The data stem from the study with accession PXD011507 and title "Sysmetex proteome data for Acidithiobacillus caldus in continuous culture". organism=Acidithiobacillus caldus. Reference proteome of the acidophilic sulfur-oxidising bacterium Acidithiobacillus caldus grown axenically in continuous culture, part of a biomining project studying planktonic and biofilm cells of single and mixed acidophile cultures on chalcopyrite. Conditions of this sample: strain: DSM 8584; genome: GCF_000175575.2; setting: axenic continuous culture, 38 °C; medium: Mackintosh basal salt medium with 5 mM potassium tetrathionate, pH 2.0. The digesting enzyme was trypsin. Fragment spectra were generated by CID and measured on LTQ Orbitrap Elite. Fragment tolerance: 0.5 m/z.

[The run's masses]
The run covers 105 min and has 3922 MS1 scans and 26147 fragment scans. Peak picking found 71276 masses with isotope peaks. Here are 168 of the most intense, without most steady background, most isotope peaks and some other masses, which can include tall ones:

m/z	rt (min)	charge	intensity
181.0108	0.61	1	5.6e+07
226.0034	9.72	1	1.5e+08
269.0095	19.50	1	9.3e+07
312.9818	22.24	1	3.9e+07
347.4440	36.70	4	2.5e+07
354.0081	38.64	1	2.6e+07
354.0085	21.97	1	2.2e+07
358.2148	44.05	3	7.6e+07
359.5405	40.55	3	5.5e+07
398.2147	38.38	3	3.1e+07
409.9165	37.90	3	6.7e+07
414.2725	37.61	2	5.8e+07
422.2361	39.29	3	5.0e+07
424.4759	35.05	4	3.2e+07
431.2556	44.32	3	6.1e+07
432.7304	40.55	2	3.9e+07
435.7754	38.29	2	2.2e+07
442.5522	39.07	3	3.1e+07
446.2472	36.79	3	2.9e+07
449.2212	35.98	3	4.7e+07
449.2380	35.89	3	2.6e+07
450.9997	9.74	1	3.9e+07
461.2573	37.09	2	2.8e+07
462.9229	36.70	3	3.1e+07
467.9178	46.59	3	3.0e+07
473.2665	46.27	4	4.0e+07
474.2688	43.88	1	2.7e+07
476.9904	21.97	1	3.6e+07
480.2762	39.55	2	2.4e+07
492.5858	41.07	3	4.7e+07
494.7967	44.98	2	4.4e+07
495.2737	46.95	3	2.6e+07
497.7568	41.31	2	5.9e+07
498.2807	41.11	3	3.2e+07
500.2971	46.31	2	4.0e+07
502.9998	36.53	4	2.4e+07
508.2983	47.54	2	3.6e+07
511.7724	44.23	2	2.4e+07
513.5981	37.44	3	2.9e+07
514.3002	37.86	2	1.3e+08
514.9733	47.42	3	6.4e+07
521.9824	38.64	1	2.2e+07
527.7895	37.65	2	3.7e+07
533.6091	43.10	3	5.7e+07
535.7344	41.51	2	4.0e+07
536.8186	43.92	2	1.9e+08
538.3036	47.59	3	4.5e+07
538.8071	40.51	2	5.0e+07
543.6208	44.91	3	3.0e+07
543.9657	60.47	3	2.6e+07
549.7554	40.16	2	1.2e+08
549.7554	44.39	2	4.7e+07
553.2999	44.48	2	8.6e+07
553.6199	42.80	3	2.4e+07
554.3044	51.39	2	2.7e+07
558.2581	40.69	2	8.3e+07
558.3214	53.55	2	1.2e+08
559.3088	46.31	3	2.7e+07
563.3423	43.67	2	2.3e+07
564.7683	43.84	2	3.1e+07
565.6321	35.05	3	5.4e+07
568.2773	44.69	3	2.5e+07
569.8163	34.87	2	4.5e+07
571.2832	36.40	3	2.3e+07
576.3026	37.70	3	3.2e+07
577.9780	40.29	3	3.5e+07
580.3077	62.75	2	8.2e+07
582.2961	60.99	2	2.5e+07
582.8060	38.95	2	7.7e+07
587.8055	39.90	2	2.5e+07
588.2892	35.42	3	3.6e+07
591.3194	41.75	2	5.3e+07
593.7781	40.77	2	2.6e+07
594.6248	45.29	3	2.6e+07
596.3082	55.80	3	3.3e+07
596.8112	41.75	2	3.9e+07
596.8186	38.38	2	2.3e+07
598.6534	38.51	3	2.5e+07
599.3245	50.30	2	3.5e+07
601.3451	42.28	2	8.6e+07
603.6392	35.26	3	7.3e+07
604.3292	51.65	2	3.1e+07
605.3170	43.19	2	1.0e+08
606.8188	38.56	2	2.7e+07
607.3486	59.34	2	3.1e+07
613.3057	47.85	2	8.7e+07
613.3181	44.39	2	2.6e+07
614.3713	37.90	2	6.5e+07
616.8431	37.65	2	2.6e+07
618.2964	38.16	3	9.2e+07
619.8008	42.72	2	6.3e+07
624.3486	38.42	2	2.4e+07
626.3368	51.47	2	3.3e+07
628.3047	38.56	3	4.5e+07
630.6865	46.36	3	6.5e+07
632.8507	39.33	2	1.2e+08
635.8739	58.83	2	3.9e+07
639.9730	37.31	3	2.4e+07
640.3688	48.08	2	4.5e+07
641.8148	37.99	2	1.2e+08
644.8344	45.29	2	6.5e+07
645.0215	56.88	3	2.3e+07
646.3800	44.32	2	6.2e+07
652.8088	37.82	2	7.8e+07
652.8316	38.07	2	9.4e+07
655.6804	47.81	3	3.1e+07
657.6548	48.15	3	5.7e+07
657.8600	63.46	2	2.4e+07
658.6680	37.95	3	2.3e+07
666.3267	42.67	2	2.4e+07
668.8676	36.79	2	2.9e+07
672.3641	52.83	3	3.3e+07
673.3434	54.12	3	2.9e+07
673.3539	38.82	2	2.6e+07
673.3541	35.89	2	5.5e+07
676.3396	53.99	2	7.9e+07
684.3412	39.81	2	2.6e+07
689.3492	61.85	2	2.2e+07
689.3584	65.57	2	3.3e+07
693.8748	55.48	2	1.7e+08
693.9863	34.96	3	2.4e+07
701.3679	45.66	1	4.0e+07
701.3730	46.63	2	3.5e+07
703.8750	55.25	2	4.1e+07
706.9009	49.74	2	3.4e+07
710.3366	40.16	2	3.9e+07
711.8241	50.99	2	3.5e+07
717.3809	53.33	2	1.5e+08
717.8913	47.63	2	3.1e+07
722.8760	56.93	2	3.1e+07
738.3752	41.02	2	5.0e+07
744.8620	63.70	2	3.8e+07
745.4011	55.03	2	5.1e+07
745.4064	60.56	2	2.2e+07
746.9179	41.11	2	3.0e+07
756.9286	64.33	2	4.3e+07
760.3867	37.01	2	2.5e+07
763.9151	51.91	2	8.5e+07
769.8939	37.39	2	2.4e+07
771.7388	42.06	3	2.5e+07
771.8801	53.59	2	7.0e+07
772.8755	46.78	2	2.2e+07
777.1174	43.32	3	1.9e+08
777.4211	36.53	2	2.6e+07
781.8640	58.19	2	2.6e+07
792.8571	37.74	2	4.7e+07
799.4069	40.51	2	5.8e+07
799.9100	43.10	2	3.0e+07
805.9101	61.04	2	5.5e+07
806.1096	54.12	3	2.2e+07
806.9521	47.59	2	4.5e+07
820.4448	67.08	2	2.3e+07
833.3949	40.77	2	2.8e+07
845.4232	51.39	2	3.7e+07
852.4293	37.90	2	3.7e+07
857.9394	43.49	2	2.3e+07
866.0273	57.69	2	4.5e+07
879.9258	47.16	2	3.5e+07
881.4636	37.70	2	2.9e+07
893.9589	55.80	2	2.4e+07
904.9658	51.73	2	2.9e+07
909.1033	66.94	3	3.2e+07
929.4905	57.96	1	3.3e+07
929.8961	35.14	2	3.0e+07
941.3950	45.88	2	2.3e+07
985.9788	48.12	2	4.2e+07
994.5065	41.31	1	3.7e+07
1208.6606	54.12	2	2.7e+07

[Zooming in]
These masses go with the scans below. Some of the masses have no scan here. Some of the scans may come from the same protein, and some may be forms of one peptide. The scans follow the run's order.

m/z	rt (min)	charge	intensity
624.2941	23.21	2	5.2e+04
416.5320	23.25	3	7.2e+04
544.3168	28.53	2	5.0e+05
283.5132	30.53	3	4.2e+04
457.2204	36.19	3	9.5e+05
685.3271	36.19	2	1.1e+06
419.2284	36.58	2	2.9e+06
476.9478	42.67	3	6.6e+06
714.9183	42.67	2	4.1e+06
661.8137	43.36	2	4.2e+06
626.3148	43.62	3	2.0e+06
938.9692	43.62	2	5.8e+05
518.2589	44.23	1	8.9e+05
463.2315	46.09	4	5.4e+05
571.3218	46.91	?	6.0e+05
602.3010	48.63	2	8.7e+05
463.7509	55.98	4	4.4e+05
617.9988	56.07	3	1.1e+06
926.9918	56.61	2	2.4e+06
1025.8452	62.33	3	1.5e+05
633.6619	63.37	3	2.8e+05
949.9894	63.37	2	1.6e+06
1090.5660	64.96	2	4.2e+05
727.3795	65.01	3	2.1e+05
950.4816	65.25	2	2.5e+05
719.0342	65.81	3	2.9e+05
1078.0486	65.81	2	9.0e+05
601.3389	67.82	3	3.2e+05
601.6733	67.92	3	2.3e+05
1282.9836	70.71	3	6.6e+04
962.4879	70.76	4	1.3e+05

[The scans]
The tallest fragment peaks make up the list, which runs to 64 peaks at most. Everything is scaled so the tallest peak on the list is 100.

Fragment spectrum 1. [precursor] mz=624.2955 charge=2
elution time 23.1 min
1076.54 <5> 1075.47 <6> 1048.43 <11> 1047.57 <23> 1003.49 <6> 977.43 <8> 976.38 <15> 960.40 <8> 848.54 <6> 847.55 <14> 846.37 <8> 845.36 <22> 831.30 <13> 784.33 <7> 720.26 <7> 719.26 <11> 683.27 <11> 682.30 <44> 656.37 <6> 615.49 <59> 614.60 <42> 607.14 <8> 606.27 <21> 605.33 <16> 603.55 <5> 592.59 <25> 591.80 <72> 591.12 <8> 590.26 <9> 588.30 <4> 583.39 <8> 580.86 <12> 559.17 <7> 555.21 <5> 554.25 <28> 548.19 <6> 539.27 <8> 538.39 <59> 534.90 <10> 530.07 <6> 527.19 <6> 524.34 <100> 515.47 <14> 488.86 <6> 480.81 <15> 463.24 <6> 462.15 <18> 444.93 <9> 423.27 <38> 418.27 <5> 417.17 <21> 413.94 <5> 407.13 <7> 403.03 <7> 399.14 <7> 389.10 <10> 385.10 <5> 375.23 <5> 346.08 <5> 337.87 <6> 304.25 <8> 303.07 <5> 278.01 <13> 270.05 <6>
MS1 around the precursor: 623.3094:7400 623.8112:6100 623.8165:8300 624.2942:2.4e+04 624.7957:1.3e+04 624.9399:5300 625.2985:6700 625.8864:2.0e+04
Peak labels:
y2: 303.07
y3: 417.17
y4: 554.25
y6: 682.30
y7: 845.36
y7 2+: 423.27
y8: 960.40
y8 2+: 480.81
y9: 1047.57
y9 2+: 524.34
y10 2+: 580.86
b4: 403.03
b8: 831.30
y3-H2O: 399.14
b3-H2O: 270.05
b4-H2O: 385.10
b5-H2O: 548.19
a4: 375.23
parent-H2O 2+: 615.49
y3 isotope: 418.27
y4 isotope: 555.21
y6 isotope: 683.27
y7 isotope: 846.37
y9 isotope: 1048.43
Best candidate: SISDYGAHNQR
Estimated probability: 99%
Protein: GTP cyclohydrolase FolE2 (folE2, A0A1E7Z0W6)

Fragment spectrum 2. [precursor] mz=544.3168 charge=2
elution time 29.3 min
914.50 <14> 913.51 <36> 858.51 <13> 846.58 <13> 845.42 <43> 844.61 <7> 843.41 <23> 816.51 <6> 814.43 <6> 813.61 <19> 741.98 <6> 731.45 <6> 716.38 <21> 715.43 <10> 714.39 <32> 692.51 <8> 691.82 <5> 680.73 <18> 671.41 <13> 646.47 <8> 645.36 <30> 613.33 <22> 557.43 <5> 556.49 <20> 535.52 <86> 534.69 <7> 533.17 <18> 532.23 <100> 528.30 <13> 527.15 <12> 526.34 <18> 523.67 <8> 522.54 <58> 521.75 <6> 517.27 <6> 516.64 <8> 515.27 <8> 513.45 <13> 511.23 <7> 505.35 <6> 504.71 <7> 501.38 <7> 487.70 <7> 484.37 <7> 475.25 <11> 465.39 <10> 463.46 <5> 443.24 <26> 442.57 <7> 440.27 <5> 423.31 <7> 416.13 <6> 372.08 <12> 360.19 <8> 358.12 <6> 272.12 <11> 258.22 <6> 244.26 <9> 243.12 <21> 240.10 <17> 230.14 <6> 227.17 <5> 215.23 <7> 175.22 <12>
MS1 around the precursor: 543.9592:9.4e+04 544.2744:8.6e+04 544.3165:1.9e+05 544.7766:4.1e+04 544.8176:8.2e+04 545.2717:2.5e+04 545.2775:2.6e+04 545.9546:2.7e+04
Peak labels:
y1: 175.22
y4: 532.23
y5: 645.36
y6: 716.38
y7: 845.42
y7 2+: 423.31
y8 2+: 487.70
b2: 243.12
b3: 372.08
b4: 443.24
b8: 913.51
y4-NH3: 515.27
a2: 215.23
a5: 528.30
parent-H2O 2+: 535.52
y4 isotope: 533.17
y5 isotope: 646.47
y7 isotope: 846.58
b8 isotope: 914.50
Best candidate: IEEALFPIR
Estimated probability: 65%
Other contenders: other, probability 35%
Protein: Uncharacterized protein (BAE27_02495, A0A1E7YQ54), if the peptide is right

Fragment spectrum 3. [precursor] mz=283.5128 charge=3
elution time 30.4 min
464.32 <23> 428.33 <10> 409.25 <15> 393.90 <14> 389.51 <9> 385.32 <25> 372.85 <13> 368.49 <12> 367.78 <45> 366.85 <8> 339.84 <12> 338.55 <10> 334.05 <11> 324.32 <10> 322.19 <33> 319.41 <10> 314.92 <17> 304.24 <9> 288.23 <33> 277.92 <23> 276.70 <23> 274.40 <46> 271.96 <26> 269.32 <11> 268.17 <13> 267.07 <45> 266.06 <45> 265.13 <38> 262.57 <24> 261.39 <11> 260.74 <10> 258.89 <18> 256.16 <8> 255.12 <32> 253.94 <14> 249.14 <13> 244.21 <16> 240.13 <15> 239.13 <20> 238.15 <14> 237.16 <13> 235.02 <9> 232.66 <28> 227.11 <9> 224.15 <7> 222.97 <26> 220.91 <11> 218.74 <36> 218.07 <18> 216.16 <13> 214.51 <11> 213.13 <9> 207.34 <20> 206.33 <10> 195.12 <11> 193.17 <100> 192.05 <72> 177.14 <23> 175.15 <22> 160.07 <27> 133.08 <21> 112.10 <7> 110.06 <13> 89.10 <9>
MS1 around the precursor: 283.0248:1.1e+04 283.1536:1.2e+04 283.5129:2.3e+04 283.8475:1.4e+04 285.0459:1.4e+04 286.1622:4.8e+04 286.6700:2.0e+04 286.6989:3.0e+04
Peak labels:
y1: 175.15
y2: 288.23
y3: 385.32
y3 2+: 193.17
y5 2+: 339.84
y6 2+: 389.51
b4: 464.32
b4 2+: 232.66
immonium H: 110.06
Best candidate: AVRHPLR
Estimated probability: 99%
Protein: GTP cyclohydrolase FolE2 (folE2, A0A1E7Z0W6)

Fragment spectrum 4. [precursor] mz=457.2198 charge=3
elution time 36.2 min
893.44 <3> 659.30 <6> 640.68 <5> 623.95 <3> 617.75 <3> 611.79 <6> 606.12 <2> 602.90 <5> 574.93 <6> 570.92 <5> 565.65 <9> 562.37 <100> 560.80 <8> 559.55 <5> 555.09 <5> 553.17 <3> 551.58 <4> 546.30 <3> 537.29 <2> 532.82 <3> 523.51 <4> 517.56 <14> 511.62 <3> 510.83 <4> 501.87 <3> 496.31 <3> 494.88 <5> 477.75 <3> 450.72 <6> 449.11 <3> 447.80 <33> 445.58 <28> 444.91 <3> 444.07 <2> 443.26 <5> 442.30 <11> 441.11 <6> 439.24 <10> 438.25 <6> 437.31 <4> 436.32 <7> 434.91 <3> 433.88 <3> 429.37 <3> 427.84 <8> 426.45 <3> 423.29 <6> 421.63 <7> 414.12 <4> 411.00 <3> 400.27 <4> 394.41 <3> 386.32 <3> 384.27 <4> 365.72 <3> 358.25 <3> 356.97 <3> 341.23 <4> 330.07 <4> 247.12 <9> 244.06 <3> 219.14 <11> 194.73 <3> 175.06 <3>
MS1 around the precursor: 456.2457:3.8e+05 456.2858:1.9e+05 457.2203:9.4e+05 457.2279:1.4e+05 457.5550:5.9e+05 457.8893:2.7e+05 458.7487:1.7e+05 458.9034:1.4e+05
Peak labels:
y2: 244.06
y4: 496.31
y5: 659.30
y7: 893.44
y9 2+: 562.37
b2: 247.12
a2: 219.14
Best candidate: FVTEYAYDHPK
Estimated probability: 99%
Protein: GTP cyclohydrolase FolE2 (folE2, A0A1E7Z0W6)

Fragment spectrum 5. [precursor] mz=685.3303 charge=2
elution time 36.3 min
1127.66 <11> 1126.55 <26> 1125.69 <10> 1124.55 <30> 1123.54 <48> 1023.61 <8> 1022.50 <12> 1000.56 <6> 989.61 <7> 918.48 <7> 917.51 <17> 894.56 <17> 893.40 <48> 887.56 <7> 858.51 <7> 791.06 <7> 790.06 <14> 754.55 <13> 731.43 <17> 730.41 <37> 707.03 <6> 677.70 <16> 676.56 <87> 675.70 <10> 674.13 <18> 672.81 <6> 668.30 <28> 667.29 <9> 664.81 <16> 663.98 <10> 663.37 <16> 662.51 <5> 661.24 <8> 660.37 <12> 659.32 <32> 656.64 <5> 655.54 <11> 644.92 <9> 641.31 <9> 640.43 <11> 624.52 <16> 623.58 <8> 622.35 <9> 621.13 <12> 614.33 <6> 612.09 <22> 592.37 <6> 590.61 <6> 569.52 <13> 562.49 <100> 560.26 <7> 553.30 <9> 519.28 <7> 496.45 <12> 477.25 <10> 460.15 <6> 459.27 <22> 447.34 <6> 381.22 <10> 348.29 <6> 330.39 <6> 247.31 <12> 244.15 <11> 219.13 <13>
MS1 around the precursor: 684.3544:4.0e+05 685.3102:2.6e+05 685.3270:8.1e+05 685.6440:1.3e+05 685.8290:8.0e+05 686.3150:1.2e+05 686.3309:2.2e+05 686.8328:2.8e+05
Same neutral mass as scan 4, at another charge and at about the same time. The peaks in common include that scan's b2, y2, y5, y7 and y9 2+.
Peak labels:
y2: 244.15
y3: 381.22
y5: 659.32
y6: 730.41
y7: 893.40
y7 2+: 447.34
y8: 1022.50
y9: 1123.54
y9 2+: 562.49
b2: 247.31
b3: 348.29
b4: 477.25
b5: 640.43
b8: 989.61
b9: 1126.55
b4-H2O: 459.27
a2: 219.13
parent-H2O 2+: 676.56
b4-H2O isotope: 460.15
y5 isotope: 660.37
y6 isotope: 731.43
y7 isotope: 894.56
y8 isotope: 1023.61
y9 isotope: 1124.55
b9 isotope: 1127.66
Best candidate: FVTEYAYDHPK
Estimated probability: 99%
Protein: GTP cyclohydrolase FolE2 (folE2, A0A1E7Z0W6)

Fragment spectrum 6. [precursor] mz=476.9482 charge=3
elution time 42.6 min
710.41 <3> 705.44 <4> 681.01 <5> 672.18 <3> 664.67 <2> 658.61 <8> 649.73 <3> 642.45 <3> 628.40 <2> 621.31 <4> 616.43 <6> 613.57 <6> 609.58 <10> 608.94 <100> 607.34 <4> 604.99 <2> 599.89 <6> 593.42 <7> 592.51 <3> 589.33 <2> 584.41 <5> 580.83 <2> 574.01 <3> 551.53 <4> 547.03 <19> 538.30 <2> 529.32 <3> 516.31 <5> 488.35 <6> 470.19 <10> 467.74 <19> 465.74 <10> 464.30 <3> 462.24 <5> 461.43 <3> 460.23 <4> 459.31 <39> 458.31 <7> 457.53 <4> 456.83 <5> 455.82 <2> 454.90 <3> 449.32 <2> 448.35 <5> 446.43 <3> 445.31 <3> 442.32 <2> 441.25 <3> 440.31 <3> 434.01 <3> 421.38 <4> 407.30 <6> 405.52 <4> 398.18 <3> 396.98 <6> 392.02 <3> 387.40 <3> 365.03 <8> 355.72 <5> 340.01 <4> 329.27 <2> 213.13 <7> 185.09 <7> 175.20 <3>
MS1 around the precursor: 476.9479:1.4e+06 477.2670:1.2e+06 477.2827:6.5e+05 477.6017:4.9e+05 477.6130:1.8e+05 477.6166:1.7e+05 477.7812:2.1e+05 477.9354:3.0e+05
Peak labels:
y1: 175.20
y4: 488.35
y11 2+: 608.94
b2: 213.13
y4-H2O: 470.19
Best candidate: IVDGKPTMVTLVR
Estimated probability: 99%
Protein: TetH (tetH, A4ZV25)

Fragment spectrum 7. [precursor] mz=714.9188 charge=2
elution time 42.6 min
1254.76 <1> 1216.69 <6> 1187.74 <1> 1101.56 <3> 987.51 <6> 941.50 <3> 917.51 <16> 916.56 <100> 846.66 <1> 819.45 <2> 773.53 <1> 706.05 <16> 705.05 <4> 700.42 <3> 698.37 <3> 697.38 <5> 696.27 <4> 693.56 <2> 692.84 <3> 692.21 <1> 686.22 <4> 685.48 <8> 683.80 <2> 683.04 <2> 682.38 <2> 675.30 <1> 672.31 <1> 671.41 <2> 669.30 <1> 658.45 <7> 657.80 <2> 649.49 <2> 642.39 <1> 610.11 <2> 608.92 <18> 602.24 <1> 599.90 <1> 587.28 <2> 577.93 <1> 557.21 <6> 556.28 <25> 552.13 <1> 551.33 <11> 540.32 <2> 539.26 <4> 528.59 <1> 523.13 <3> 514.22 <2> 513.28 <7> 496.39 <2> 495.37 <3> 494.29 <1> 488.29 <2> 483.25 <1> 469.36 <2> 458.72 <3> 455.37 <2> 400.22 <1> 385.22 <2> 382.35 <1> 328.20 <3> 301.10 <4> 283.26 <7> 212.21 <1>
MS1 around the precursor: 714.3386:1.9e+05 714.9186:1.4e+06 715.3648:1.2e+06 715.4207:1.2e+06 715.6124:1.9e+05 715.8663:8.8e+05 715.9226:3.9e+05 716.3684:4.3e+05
Peak labels:
y4: 488.29
y7: 819.45
y8: 916.56
y8 2+: 458.72
y10: 1101.56
y10 2+: 551.33
y11: 1216.69
y11 2+: 608.92
y12 2+: 658.45
b3: 328.20
b4: 385.22
b5: 513.28
b9: 941.50
b12: 1254.76
y6-H2O: 700.42
b5-H2O: 495.37
parent-H2O 2+: 706.05
b5 isotope: 514.22
y8 isotope: 917.51
Best candidate: IVDGKPTMVTLVR
Estimated probability: 99%
Protein: TetH (tetH, A4ZV25)

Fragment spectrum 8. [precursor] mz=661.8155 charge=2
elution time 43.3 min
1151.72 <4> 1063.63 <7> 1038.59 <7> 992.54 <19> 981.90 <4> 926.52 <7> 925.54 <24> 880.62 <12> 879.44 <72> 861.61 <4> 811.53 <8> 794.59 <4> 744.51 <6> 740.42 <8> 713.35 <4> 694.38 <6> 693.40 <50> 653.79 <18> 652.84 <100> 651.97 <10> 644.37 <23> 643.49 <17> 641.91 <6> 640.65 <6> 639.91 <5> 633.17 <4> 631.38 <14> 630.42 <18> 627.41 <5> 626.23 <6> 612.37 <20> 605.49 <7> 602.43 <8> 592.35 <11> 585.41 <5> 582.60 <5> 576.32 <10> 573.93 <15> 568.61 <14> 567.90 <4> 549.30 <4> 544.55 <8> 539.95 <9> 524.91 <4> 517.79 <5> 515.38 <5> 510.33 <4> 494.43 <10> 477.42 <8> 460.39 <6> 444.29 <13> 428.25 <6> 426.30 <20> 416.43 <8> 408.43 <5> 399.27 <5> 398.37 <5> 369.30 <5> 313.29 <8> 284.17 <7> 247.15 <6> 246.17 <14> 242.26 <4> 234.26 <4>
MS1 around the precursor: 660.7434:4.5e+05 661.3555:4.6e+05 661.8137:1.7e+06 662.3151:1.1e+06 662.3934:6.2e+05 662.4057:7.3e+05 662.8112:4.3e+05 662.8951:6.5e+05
Peak labels:
y4: 477.42
y5: 592.35
y6: 693.40
y7: 879.44
y8: 992.54
b5: 444.29
b6: 630.42
y10-H2O 2+: 573.93
b3-H2O: 242.26
b4-H2O: 313.29
b5-H2O: 426.30
b6-H2O: 612.37
b7-H2O: 713.35
a6 or y11-H2O 2+: 602.43
parent-H2O 2+: 652.84
y6 isotope: 694.38
y7 isotope: 880.62
Best candidate: TGTALWTDNMGR
Estimated probability: 99%
Protein: TetH (tetH, A4ZV25)

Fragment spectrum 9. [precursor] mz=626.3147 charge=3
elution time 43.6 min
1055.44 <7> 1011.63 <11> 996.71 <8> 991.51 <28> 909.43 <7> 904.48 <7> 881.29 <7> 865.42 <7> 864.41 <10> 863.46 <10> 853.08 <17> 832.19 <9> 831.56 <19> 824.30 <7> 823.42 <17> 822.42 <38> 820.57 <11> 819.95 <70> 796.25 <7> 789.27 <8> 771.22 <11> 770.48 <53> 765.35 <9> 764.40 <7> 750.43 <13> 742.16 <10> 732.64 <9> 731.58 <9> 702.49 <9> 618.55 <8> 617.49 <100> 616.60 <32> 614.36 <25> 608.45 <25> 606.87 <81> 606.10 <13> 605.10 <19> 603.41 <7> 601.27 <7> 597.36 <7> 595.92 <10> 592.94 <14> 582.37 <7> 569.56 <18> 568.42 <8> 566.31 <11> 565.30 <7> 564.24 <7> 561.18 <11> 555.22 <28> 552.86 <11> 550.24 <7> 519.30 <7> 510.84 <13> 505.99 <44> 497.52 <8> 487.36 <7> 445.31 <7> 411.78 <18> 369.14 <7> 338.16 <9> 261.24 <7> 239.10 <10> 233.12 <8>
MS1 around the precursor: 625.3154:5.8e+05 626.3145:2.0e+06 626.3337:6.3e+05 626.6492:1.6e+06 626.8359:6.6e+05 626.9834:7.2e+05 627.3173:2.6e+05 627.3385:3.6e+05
Peak labels:
y3: 369.14
y4: 555.22
y7: 822.42
y7 2+: 411.78
y8: 909.43
y10 2+: 564.24
y14 2+: 742.16
y15 2+: 770.48
y16 2+: 819.95
y17 3+: 592.94
b2: 239.10
b3: 338.16
b6: 565.30
b8: 750.43
b9: 881.29
b11: 1055.44
b9-H2O: 863.46
b11-H2O 2+: 519.30
b13-H2O 2+: 603.41
Best candidate: THVGGIANMSSPAVWHGR
Estimated probability: 99%
Protein: TetH (tetH, A4ZV25)

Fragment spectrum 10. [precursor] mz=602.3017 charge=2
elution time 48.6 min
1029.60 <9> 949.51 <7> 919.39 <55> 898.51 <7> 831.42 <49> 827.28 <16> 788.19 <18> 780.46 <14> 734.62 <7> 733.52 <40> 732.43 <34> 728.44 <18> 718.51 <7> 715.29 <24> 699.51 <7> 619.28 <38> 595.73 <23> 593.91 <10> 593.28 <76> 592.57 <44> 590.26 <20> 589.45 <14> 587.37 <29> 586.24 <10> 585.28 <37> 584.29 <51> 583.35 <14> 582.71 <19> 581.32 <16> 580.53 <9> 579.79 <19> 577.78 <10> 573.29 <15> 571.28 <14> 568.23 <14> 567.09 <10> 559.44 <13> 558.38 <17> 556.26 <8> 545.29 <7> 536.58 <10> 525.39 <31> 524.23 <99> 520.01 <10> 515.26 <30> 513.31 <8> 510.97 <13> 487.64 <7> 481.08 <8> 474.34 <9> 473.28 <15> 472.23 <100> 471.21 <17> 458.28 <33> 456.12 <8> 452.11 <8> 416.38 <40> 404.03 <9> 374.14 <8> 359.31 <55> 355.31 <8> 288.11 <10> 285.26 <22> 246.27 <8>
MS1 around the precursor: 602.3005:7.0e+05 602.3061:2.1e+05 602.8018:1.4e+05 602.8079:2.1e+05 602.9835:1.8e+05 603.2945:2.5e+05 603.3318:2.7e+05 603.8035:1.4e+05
Peak labels:
y2: 246.27
y4: 472.23
y5: 619.28
y6: 733.52
y7: 919.39
y8 2+: 524.23
b3: 285.26
b4: 471.21
b6: 732.43
b5-NH3: 568.23
b6-NH3: 715.29
parent-H2O 2+: 593.28
y4 isotope: 473.28
y6 isotope: 734.62
Best candidate: GVQWNFPEAR
Estimated probability: 99%
Protein: TetH (tetH, A4ZV25)

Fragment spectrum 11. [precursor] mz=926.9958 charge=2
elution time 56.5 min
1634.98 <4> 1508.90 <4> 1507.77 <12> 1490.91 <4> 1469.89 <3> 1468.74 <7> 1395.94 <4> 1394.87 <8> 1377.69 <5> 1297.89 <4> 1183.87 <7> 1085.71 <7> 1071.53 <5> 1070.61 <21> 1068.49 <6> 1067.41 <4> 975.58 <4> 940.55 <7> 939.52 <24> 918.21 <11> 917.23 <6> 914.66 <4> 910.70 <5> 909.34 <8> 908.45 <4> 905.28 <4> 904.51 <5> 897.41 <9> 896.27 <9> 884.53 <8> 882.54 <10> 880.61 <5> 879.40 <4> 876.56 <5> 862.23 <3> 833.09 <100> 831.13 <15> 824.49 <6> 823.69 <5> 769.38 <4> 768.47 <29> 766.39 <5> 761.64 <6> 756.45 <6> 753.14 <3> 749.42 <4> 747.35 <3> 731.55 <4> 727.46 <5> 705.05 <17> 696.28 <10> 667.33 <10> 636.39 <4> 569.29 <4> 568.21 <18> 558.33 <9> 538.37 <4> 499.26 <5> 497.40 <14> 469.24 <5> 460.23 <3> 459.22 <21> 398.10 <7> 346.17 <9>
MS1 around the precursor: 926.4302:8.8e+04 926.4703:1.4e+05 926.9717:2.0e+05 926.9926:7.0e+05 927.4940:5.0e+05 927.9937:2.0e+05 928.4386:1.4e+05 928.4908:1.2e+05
Peak labels:
y3: 346.17
y4: 459.22
y5: 558.33
y7: 768.47
y8: 882.54
y9: 939.52
y10: 1070.61
y14: 1468.74
y16 2+: 833.09
y17 2+: 876.56
b15: 1507.77
b6-H2O: 538.37
b8-NH3: 766.39
b9-NH3: 897.41
b11-H2O: 1067.41
b11-NH3: 1068.49
b14-NH3: 1377.69
b15-NH3: 1490.91
parent-H2O 2+: 918.21
y4 isotope: 460.23
y7 isotope: 769.38
y9 isotope: 940.55
y10 isotope: 1071.53
y14 isotope: 1469.89
b15 isotope: 1508.90
Best candidate: TSPVGNNLMGNPLVIGNR
Estimated probability: 99%
Protein: TetH (tetH, A4ZV25)

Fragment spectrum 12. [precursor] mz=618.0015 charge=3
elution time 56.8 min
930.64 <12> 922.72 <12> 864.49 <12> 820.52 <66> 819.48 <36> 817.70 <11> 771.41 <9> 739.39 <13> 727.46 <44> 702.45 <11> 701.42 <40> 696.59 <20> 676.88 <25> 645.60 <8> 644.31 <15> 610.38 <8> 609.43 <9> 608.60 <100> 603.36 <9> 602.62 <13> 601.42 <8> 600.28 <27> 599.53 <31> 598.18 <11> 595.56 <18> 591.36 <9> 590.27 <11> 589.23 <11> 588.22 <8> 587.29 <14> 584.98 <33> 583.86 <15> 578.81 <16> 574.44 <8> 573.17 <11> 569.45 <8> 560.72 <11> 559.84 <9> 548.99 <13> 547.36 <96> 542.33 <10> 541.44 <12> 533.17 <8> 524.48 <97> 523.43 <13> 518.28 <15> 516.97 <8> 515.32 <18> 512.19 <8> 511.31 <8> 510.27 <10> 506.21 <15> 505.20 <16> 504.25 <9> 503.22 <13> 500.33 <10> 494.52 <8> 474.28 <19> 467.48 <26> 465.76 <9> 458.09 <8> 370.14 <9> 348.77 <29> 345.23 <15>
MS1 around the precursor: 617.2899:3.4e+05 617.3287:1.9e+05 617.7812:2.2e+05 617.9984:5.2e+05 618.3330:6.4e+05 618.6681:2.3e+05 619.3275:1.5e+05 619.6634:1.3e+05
Peak labels:
y7: 599.53
y8 2+: 348.77
y10: 930.64
y10 2+: 465.76
y11 2+: 515.32
y12 2+: 583.86
y13 2+: 676.88
y14 2+: 727.46
y15 2+: 820.52
y15 3+: 547.36
y16 3+: 584.98
b4: 500.33
b8 2+: 510.27
b9 2+: 578.81
Best candidate: VLWTWHVPHPGPAGAAR
Estimated probability: 99%
Protein: TetH (tetH, A4ZV25)

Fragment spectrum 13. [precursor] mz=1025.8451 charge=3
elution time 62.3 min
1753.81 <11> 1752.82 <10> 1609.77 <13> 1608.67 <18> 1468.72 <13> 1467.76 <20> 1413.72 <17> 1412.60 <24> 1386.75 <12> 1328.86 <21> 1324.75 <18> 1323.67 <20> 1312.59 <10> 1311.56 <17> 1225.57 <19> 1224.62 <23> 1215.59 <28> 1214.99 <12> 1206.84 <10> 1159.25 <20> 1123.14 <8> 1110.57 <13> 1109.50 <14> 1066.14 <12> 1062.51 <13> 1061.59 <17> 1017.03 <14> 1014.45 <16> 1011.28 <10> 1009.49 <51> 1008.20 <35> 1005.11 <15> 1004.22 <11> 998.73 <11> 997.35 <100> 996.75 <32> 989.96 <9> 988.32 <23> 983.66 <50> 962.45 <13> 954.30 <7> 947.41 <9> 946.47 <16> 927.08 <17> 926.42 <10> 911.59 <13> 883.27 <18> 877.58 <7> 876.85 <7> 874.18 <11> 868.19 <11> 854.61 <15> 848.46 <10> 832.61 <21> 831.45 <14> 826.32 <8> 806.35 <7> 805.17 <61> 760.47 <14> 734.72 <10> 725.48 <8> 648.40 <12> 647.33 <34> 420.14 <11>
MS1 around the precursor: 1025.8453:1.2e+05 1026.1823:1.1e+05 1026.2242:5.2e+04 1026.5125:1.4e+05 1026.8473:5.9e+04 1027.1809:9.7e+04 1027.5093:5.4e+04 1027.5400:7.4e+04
Peak labels:
y4: 420.14
y6: 647.33
y7: 760.47
y8: 831.45
y9: 946.47
y10: 1109.50
y12: 1311.56
y13: 1412.60
y15: 1608.67
y15 2+: 805.17
y16 2+: 848.46
y17: 1752.82
y17 2+: 876.85
y19 2+: 1008.20
b10: 962.45
b11: 1061.59
b13: 1323.67
b15: 1467.76
b15 2+: 734.72
b17 2+: 832.61
b18 2+: 883.27
b20 2+: 983.66
b22 2+: 1123.14
b24 2+: 1215.59
b26 2+: 1328.86
b15-H2O 2+: 725.48
b18-H2O 2+: 874.18
y18 2+ or b19 2+: 926.42
b12 or y11: 1224.62
y6 isotope: 648.40
y9 isotope: 947.41
b11 isotope: 1062.51
y10 isotope: 1110.57
y12 isotope: 1312.59
b13 isotope: 1324.75
y13 isotope: 1413.72
b15 isotope: 1468.72
y15 isotope: 1609.77
y17 isotope: 1753.81
Best candidate: GGVPMIHGNVVYVGSPVTSDYDAINLDTGK
Estimated probability: 99%
Protein: TetH (tetH, A4ZV25)

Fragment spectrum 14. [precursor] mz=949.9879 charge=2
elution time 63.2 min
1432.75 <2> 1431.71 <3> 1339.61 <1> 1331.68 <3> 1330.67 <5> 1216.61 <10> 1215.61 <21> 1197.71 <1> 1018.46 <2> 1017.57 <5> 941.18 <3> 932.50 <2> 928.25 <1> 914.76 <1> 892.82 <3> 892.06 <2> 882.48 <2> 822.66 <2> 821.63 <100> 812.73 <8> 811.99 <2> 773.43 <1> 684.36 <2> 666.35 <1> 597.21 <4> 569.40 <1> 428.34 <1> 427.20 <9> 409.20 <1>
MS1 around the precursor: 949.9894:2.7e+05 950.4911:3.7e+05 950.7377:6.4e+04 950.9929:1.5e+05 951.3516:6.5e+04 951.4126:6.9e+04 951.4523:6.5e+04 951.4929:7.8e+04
Peak labels:
y8: 773.43
y10: 1017.57
y12: 1215.61
y13: 1330.67
y14: 1431.71
y16 2+: 821.63
b6: 684.36
b8: 882.48
b6-H2O: 666.35
parent-H2O 2+: 941.18
y10 isotope: 1018.46
y12 isotope: 1216.61
y13 isotope: 1331.68
y14 isotope: 1432.75
Best candidate: AWPLTDPTPFGAQVDGVK
Estimated probability: 90%
Protein: TetH (tetH, A4ZV25)

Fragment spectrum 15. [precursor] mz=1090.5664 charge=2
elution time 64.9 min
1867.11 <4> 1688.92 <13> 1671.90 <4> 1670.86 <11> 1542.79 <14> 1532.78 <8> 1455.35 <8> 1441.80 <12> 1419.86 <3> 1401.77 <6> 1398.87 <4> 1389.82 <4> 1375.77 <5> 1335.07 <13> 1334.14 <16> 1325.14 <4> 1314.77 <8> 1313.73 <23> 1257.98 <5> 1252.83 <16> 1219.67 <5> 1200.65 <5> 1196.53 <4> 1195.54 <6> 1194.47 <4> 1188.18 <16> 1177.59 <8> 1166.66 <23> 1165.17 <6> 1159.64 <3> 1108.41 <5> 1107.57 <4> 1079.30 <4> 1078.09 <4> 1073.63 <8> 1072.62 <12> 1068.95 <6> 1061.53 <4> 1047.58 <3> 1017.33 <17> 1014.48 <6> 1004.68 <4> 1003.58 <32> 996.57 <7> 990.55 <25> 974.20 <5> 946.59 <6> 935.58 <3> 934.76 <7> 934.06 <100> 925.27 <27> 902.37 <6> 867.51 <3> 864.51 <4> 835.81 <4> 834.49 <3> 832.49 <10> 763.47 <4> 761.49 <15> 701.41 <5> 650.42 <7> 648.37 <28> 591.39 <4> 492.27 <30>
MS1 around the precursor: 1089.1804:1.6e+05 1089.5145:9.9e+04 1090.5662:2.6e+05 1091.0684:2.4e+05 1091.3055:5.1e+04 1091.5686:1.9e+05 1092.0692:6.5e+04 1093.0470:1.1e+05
Peak labels:
y5: 591.39
y6: 648.37
y7: 761.49
y8: 832.49
y9: 946.59
y10: 1003.58
y11: 1166.66
y12: 1313.73
y13: 1441.80
y14: 1542.79
y15: 1670.86
y17: 1867.11
y17 2+: 934.06
y18 2+: 990.55
b8: 867.51
b9: 1014.48
b10: 1177.59
b13: 1419.86
b14: 1532.78
b16: 1688.92
y17-H2O 2+: 925.27
y19-H2O 2+: 1017.33
b9-H2O: 996.57
b10-H2O: 1159.64
b13-H2O: 1401.77
y4 or b5-H2O: 492.27
y10 isotope: 1004.68
y12 isotope: 1314.77
Best candidate: EALPVQTQFYGNALGVSMVR
Estimated probability: 99%
Protein: TetH (tetH, A4ZV25)

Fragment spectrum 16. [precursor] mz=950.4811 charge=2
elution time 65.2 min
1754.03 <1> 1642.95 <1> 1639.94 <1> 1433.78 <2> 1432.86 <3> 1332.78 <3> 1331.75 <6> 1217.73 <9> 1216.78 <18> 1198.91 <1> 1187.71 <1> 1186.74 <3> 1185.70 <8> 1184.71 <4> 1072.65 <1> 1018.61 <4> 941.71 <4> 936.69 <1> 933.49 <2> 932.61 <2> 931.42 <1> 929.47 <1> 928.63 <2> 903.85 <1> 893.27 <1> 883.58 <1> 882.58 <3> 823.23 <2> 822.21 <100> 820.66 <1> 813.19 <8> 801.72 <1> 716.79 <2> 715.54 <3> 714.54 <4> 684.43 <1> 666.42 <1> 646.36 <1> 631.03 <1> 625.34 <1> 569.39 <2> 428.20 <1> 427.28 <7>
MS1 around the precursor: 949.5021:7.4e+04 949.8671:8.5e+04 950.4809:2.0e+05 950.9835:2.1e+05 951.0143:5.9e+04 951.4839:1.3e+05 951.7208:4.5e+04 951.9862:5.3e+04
Peak labels:
y10: 1018.61
y12: 1216.78
y13: 1331.75
y14: 1432.86
y16 2+: 822.21
b5: 569.39
b6: 684.43
b8: 882.58
y16-H2O 2+: 813.19
b6-H2O: 666.42
parent-H2O 2+: 941.71
b8 isotope: 883.58
y12 isotope: 1217.73
y13 isotope: 1332.78
y14 isotope: 1433.78
Best candidate: AWPLTDPTPFGAQ[Deamidated]VDGVK
Estimated probability: 80%
Other contenders: other, probability 20%
Protein: TetH (tetH, A4ZV25), if the peptide is right

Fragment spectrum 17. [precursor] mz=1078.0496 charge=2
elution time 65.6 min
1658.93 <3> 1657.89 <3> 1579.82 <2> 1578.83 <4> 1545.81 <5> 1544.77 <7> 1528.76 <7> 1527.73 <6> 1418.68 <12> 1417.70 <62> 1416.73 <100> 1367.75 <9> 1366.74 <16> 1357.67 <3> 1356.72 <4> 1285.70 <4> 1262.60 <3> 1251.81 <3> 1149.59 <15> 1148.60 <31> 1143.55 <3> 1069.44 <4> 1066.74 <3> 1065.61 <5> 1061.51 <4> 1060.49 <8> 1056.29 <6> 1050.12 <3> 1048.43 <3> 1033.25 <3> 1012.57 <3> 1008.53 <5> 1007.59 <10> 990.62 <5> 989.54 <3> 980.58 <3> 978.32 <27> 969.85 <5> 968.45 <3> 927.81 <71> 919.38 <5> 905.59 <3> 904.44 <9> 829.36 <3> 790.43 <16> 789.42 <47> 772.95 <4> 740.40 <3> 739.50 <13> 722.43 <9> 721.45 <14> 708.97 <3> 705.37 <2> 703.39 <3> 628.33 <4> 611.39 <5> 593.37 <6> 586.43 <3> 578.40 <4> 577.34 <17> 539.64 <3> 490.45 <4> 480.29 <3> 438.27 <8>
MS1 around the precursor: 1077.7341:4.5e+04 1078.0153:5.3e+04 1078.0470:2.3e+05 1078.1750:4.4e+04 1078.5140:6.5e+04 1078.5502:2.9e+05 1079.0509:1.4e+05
Peak labels:
y4: 490.45
y5: 577.34
y7: 789.42
y8: 904.44
y10: 1148.60
y11: 1262.60
y13: 1416.73
y13 2+: 708.97
y14: 1544.77
y14 2+: 772.95
y15: 1657.89
y17 2+: 927.81
y18 2+: 978.32
b6: 611.39
b7: 739.50
b10: 1007.59
b12: 1251.81
b13: 1366.74
b15: 1578.83
y14-NH3: 1527.73
b5-H2O: 480.29
b6-H2O: 593.37
b7-H2O: 721.45
b10-H2O: 989.54
b10-NH3: 990.62
y5 isotope: 578.40
b7 isotope: 740.40
y7 isotope: 790.43
y8 isotope: 905.59
b10 isotope: 1008.53
y10 isotope: 1149.59
b13 isotope: 1367.75
y13 isotope: 1417.70
y14-NH3 isotope: 1528.76
y14 isotope: 1545.81
b15 isotope: 1579.82
y15 isotope: 1658.93
Best candidate: SITPVLQPGNPFDPDSPFAR
Estimated probability: 99%
Protein: TetH (tetH, A4ZV25)

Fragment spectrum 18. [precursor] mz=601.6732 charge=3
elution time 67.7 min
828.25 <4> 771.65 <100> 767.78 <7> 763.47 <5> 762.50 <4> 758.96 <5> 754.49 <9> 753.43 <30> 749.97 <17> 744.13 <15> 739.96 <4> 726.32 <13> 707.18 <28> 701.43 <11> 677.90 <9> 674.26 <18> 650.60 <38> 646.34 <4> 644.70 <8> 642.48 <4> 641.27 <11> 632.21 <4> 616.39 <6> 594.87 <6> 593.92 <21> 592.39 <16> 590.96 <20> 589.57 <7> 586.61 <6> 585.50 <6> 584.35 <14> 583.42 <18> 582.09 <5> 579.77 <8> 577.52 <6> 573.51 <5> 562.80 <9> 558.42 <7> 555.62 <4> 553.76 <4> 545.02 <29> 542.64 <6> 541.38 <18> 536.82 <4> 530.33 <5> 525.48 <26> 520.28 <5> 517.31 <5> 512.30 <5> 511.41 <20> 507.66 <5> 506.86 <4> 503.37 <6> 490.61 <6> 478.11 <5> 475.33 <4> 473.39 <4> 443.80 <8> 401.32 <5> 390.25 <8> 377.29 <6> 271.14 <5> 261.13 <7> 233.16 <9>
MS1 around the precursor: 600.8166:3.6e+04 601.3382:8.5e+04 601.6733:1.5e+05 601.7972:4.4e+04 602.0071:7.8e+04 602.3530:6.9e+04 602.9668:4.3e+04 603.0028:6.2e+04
Peak labels:
y5: 541.38
y7: 753.43
y7 2+: 377.29
y9 2+: 536.82
y10 2+: 593.92
y11 2+: 650.60
y12 2+: 707.18
y13 2+: 771.65
b2: 261.13
b3: 390.25
b4: 503.37
b5: 616.39
b7 2+: 443.80
b8 2+: 525.48
a2: 233.16
y7 isotope: 754.49
Best candidate: FLEILNRYPDPLGVR at M+1
Estimated probability: 98%
Protein: GTP cyclohydrolase FolE2 (folE2, A0A1E7Z0W6)

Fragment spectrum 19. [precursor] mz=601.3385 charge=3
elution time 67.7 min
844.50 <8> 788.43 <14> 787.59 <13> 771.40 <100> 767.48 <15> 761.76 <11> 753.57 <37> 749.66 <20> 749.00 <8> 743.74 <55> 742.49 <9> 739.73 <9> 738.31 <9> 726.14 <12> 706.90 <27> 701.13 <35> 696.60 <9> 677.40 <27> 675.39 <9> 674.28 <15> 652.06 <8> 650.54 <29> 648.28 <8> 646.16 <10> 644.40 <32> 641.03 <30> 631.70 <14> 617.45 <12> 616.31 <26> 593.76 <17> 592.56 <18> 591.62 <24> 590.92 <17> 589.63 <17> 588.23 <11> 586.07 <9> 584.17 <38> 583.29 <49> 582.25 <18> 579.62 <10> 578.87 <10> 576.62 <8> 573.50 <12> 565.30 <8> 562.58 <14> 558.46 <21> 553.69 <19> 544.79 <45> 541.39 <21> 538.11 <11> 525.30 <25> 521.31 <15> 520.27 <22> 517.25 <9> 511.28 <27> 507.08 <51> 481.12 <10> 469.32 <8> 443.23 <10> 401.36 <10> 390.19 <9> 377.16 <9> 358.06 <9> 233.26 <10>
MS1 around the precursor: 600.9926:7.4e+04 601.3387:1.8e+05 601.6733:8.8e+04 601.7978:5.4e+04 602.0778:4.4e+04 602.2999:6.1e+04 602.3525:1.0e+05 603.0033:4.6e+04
Peak labels:
y5: 541.39
y7: 753.57
y7 2+: 377.16
y11 2+: 650.54
y12 2+: 706.90
y13 2+: 771.40
b3: 390.19
b5: 616.31
b8 2+: 525.30
b10 2+: 631.70
a2: 233.26
b5 isotope: 617.45
Best candidate: FLEILNRYPDPLGVR
Estimated probability: 99%
Protein: GTP cyclohydrolase FolE2 (folE2, A0A1E7Z0W6)

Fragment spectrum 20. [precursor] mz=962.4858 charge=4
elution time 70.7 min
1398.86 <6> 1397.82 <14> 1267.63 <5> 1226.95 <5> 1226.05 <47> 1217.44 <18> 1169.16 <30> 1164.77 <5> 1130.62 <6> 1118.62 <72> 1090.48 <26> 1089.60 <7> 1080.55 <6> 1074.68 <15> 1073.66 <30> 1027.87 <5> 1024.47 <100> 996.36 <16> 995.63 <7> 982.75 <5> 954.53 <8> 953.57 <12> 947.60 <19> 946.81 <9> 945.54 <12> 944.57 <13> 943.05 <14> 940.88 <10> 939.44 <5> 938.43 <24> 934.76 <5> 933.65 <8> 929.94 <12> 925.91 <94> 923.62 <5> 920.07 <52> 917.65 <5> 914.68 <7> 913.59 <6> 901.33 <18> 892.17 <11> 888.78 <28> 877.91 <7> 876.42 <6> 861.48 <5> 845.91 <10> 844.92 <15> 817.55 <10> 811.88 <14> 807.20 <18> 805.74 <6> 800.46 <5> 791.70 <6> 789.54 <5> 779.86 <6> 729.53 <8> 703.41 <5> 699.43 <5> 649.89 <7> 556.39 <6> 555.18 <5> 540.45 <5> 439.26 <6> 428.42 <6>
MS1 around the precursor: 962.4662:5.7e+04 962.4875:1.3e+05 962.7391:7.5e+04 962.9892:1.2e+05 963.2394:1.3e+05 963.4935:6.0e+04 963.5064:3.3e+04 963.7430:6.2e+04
Peak labels:
y9: 944.57
y18 2+: 888.78
y19 2+: 938.43
y20 2+: 995.63
y21 2+: 1024.47
y22 2+: 1089.60
y25 2+: 1226.05
y25 3+: 817.55
y29 3+: 925.91
b10: 1073.66
b13 2+: 649.89
b14: 1397.82
b14 2+: 699.43
b16 2+: 807.20
b18 2+: 901.33
b10 isotope: 1074.68
b14 isotope: 1398.86
Best candidate: TGSVDWKGEIPGAVNTGMGDVSPAVAHGIVVMDAVANPK
Estimated probability: 90%
Protein: TetH (tetH, A4ZV25)

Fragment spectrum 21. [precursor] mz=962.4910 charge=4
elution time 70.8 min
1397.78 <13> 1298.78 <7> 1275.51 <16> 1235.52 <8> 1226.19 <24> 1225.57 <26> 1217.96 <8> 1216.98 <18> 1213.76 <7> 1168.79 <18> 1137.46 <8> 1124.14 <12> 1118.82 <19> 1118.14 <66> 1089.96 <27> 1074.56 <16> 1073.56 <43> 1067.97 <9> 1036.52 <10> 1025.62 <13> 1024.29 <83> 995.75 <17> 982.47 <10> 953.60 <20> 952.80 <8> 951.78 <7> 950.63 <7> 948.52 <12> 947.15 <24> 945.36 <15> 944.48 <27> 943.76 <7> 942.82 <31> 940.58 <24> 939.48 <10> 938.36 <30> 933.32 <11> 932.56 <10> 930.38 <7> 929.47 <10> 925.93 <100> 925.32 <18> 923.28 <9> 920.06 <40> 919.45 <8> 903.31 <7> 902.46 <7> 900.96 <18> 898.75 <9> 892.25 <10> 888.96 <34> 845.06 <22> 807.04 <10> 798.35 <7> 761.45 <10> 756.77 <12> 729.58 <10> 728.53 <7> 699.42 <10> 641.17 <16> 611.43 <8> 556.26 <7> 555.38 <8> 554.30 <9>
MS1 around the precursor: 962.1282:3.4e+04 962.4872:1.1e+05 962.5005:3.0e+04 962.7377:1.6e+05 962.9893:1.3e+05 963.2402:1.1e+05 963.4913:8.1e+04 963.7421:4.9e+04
Same precursor as scan 20 and at about the same time. Shared peaks include that scan's y9, y18 2+, y19 2+, y20 2+, y21 2+, y22 2+, y25 2+ and y29 3+.
Peak labels:
y9: 944.48
y18 2+: 888.96
y19 2+: 938.36
y20 2+: 995.75
y21 2+: 1024.29
y22 2+: 1089.96
y23 2+: 1118.14
y24 2+: 1168.79
y25 2+: 1225.57
y26 2+: 1275.51
y29 3+: 925.93
b10: 1073.56
b13: 1298.78
b14: 1397.78
b14 2+: 699.42
b16 2+: 807.04
b18 2+: 900.96
b21 2+: 1036.52
y10-H2O or y32 3+: 1025.62
y9 isotope: 945.36
b10 isotope: 1074.56
Best candidate: TGSVDWKGEIPGAVNTGMGDVSPAVAHGIVVMDAVANPK
Estimated probability: 90%
Protein: TetH (tetH, A4ZV25)

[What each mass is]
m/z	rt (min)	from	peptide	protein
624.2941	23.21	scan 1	SISDYGAHNQR	folE2
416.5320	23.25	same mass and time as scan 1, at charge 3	SISDYGAHNQR	folE2
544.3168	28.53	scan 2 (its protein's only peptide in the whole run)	IEEALFPIR (uncertain)	Uncharacterized protein (A0A1E7YQ54), if the peptide is right (rests on one peptide)
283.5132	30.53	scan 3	AVRHPLR	folE2
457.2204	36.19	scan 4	FVTEYAYDHPK	folE2
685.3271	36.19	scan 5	FVTEYAYDHPK	folE2
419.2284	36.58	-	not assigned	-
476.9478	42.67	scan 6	IVDGKPTMVTLVR	tetH
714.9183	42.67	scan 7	IVDGKPTMVTLVR	tetH
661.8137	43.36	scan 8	TGTALWTDNMGR	tetH
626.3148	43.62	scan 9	THVGGIANMSSPAVWHGR	tetH
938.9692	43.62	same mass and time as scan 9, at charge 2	THVGGIANMSSPAVWHGR	tetH
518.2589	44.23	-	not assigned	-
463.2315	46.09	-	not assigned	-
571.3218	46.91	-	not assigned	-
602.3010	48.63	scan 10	GVQWNFPEAR	tetH
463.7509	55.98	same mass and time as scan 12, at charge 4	VLWTWHVPHPGPAGAAR	tetH
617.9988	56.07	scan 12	VLWTWHVPHPGPAGAAR	tetH
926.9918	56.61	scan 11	TSPVGNNLMGNPLVIGNR	tetH
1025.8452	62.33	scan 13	GGVPMIHGNVVYVGSPVTSDYDAINLDTGK	tetH
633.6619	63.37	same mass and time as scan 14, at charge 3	AWPLTDPTPFGAQVDGVK	tetH
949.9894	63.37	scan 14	AWPLTDPTPFGAQVDGVK	tetH
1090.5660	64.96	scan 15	EALPVQTQFYGNALGVSMVR	tetH
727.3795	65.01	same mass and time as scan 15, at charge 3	EALPVQTQFYGNALGVSMVR	tetH
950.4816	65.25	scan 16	AWPLTDPTPFGAQ[Deamidated]VDGVK (uncertain)	tetH, if the peptide is right
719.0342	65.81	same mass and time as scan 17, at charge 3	SITPVLQPGNPFDPDSPFAR	tetH
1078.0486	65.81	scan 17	SITPVLQPGNPFDPDSPFAR	tetH
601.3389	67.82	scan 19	FLEILNRYPDPLGVR	folE2
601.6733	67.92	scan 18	FLEILNRYPDPLGVR at M+1	folE2
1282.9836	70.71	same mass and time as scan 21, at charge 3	TGSVDWKGEIPGAVNTGMGDVSPAVAHGIVVMDAVANPK	tetH
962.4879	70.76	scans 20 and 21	TGSVDWKGEIPGAVNTGMGDVSPAVAHGIVVMDAVANPK	tetH

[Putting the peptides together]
- Scans 1, 3, 4, 5, 18 and 19: 4 peptides of GTP cyclohydrolase FolE2 (folE2, A0A1E7Z0W6). These scans cover residues 30-36, 69-83, 158-168 and 209-219 of its 264 residues.
- Scans 6, 7, 8, 9, 10, 11, 12, 13, 14, 15, 17, 20 and 21: 11 peptides of TetH (tetH, A4ZV25). These scans cover residues 39-58, 103-150, 176-193, 283-300, 318-369, 375-386 and 395-441 of its 517 residues. Scan 16 may belong here too.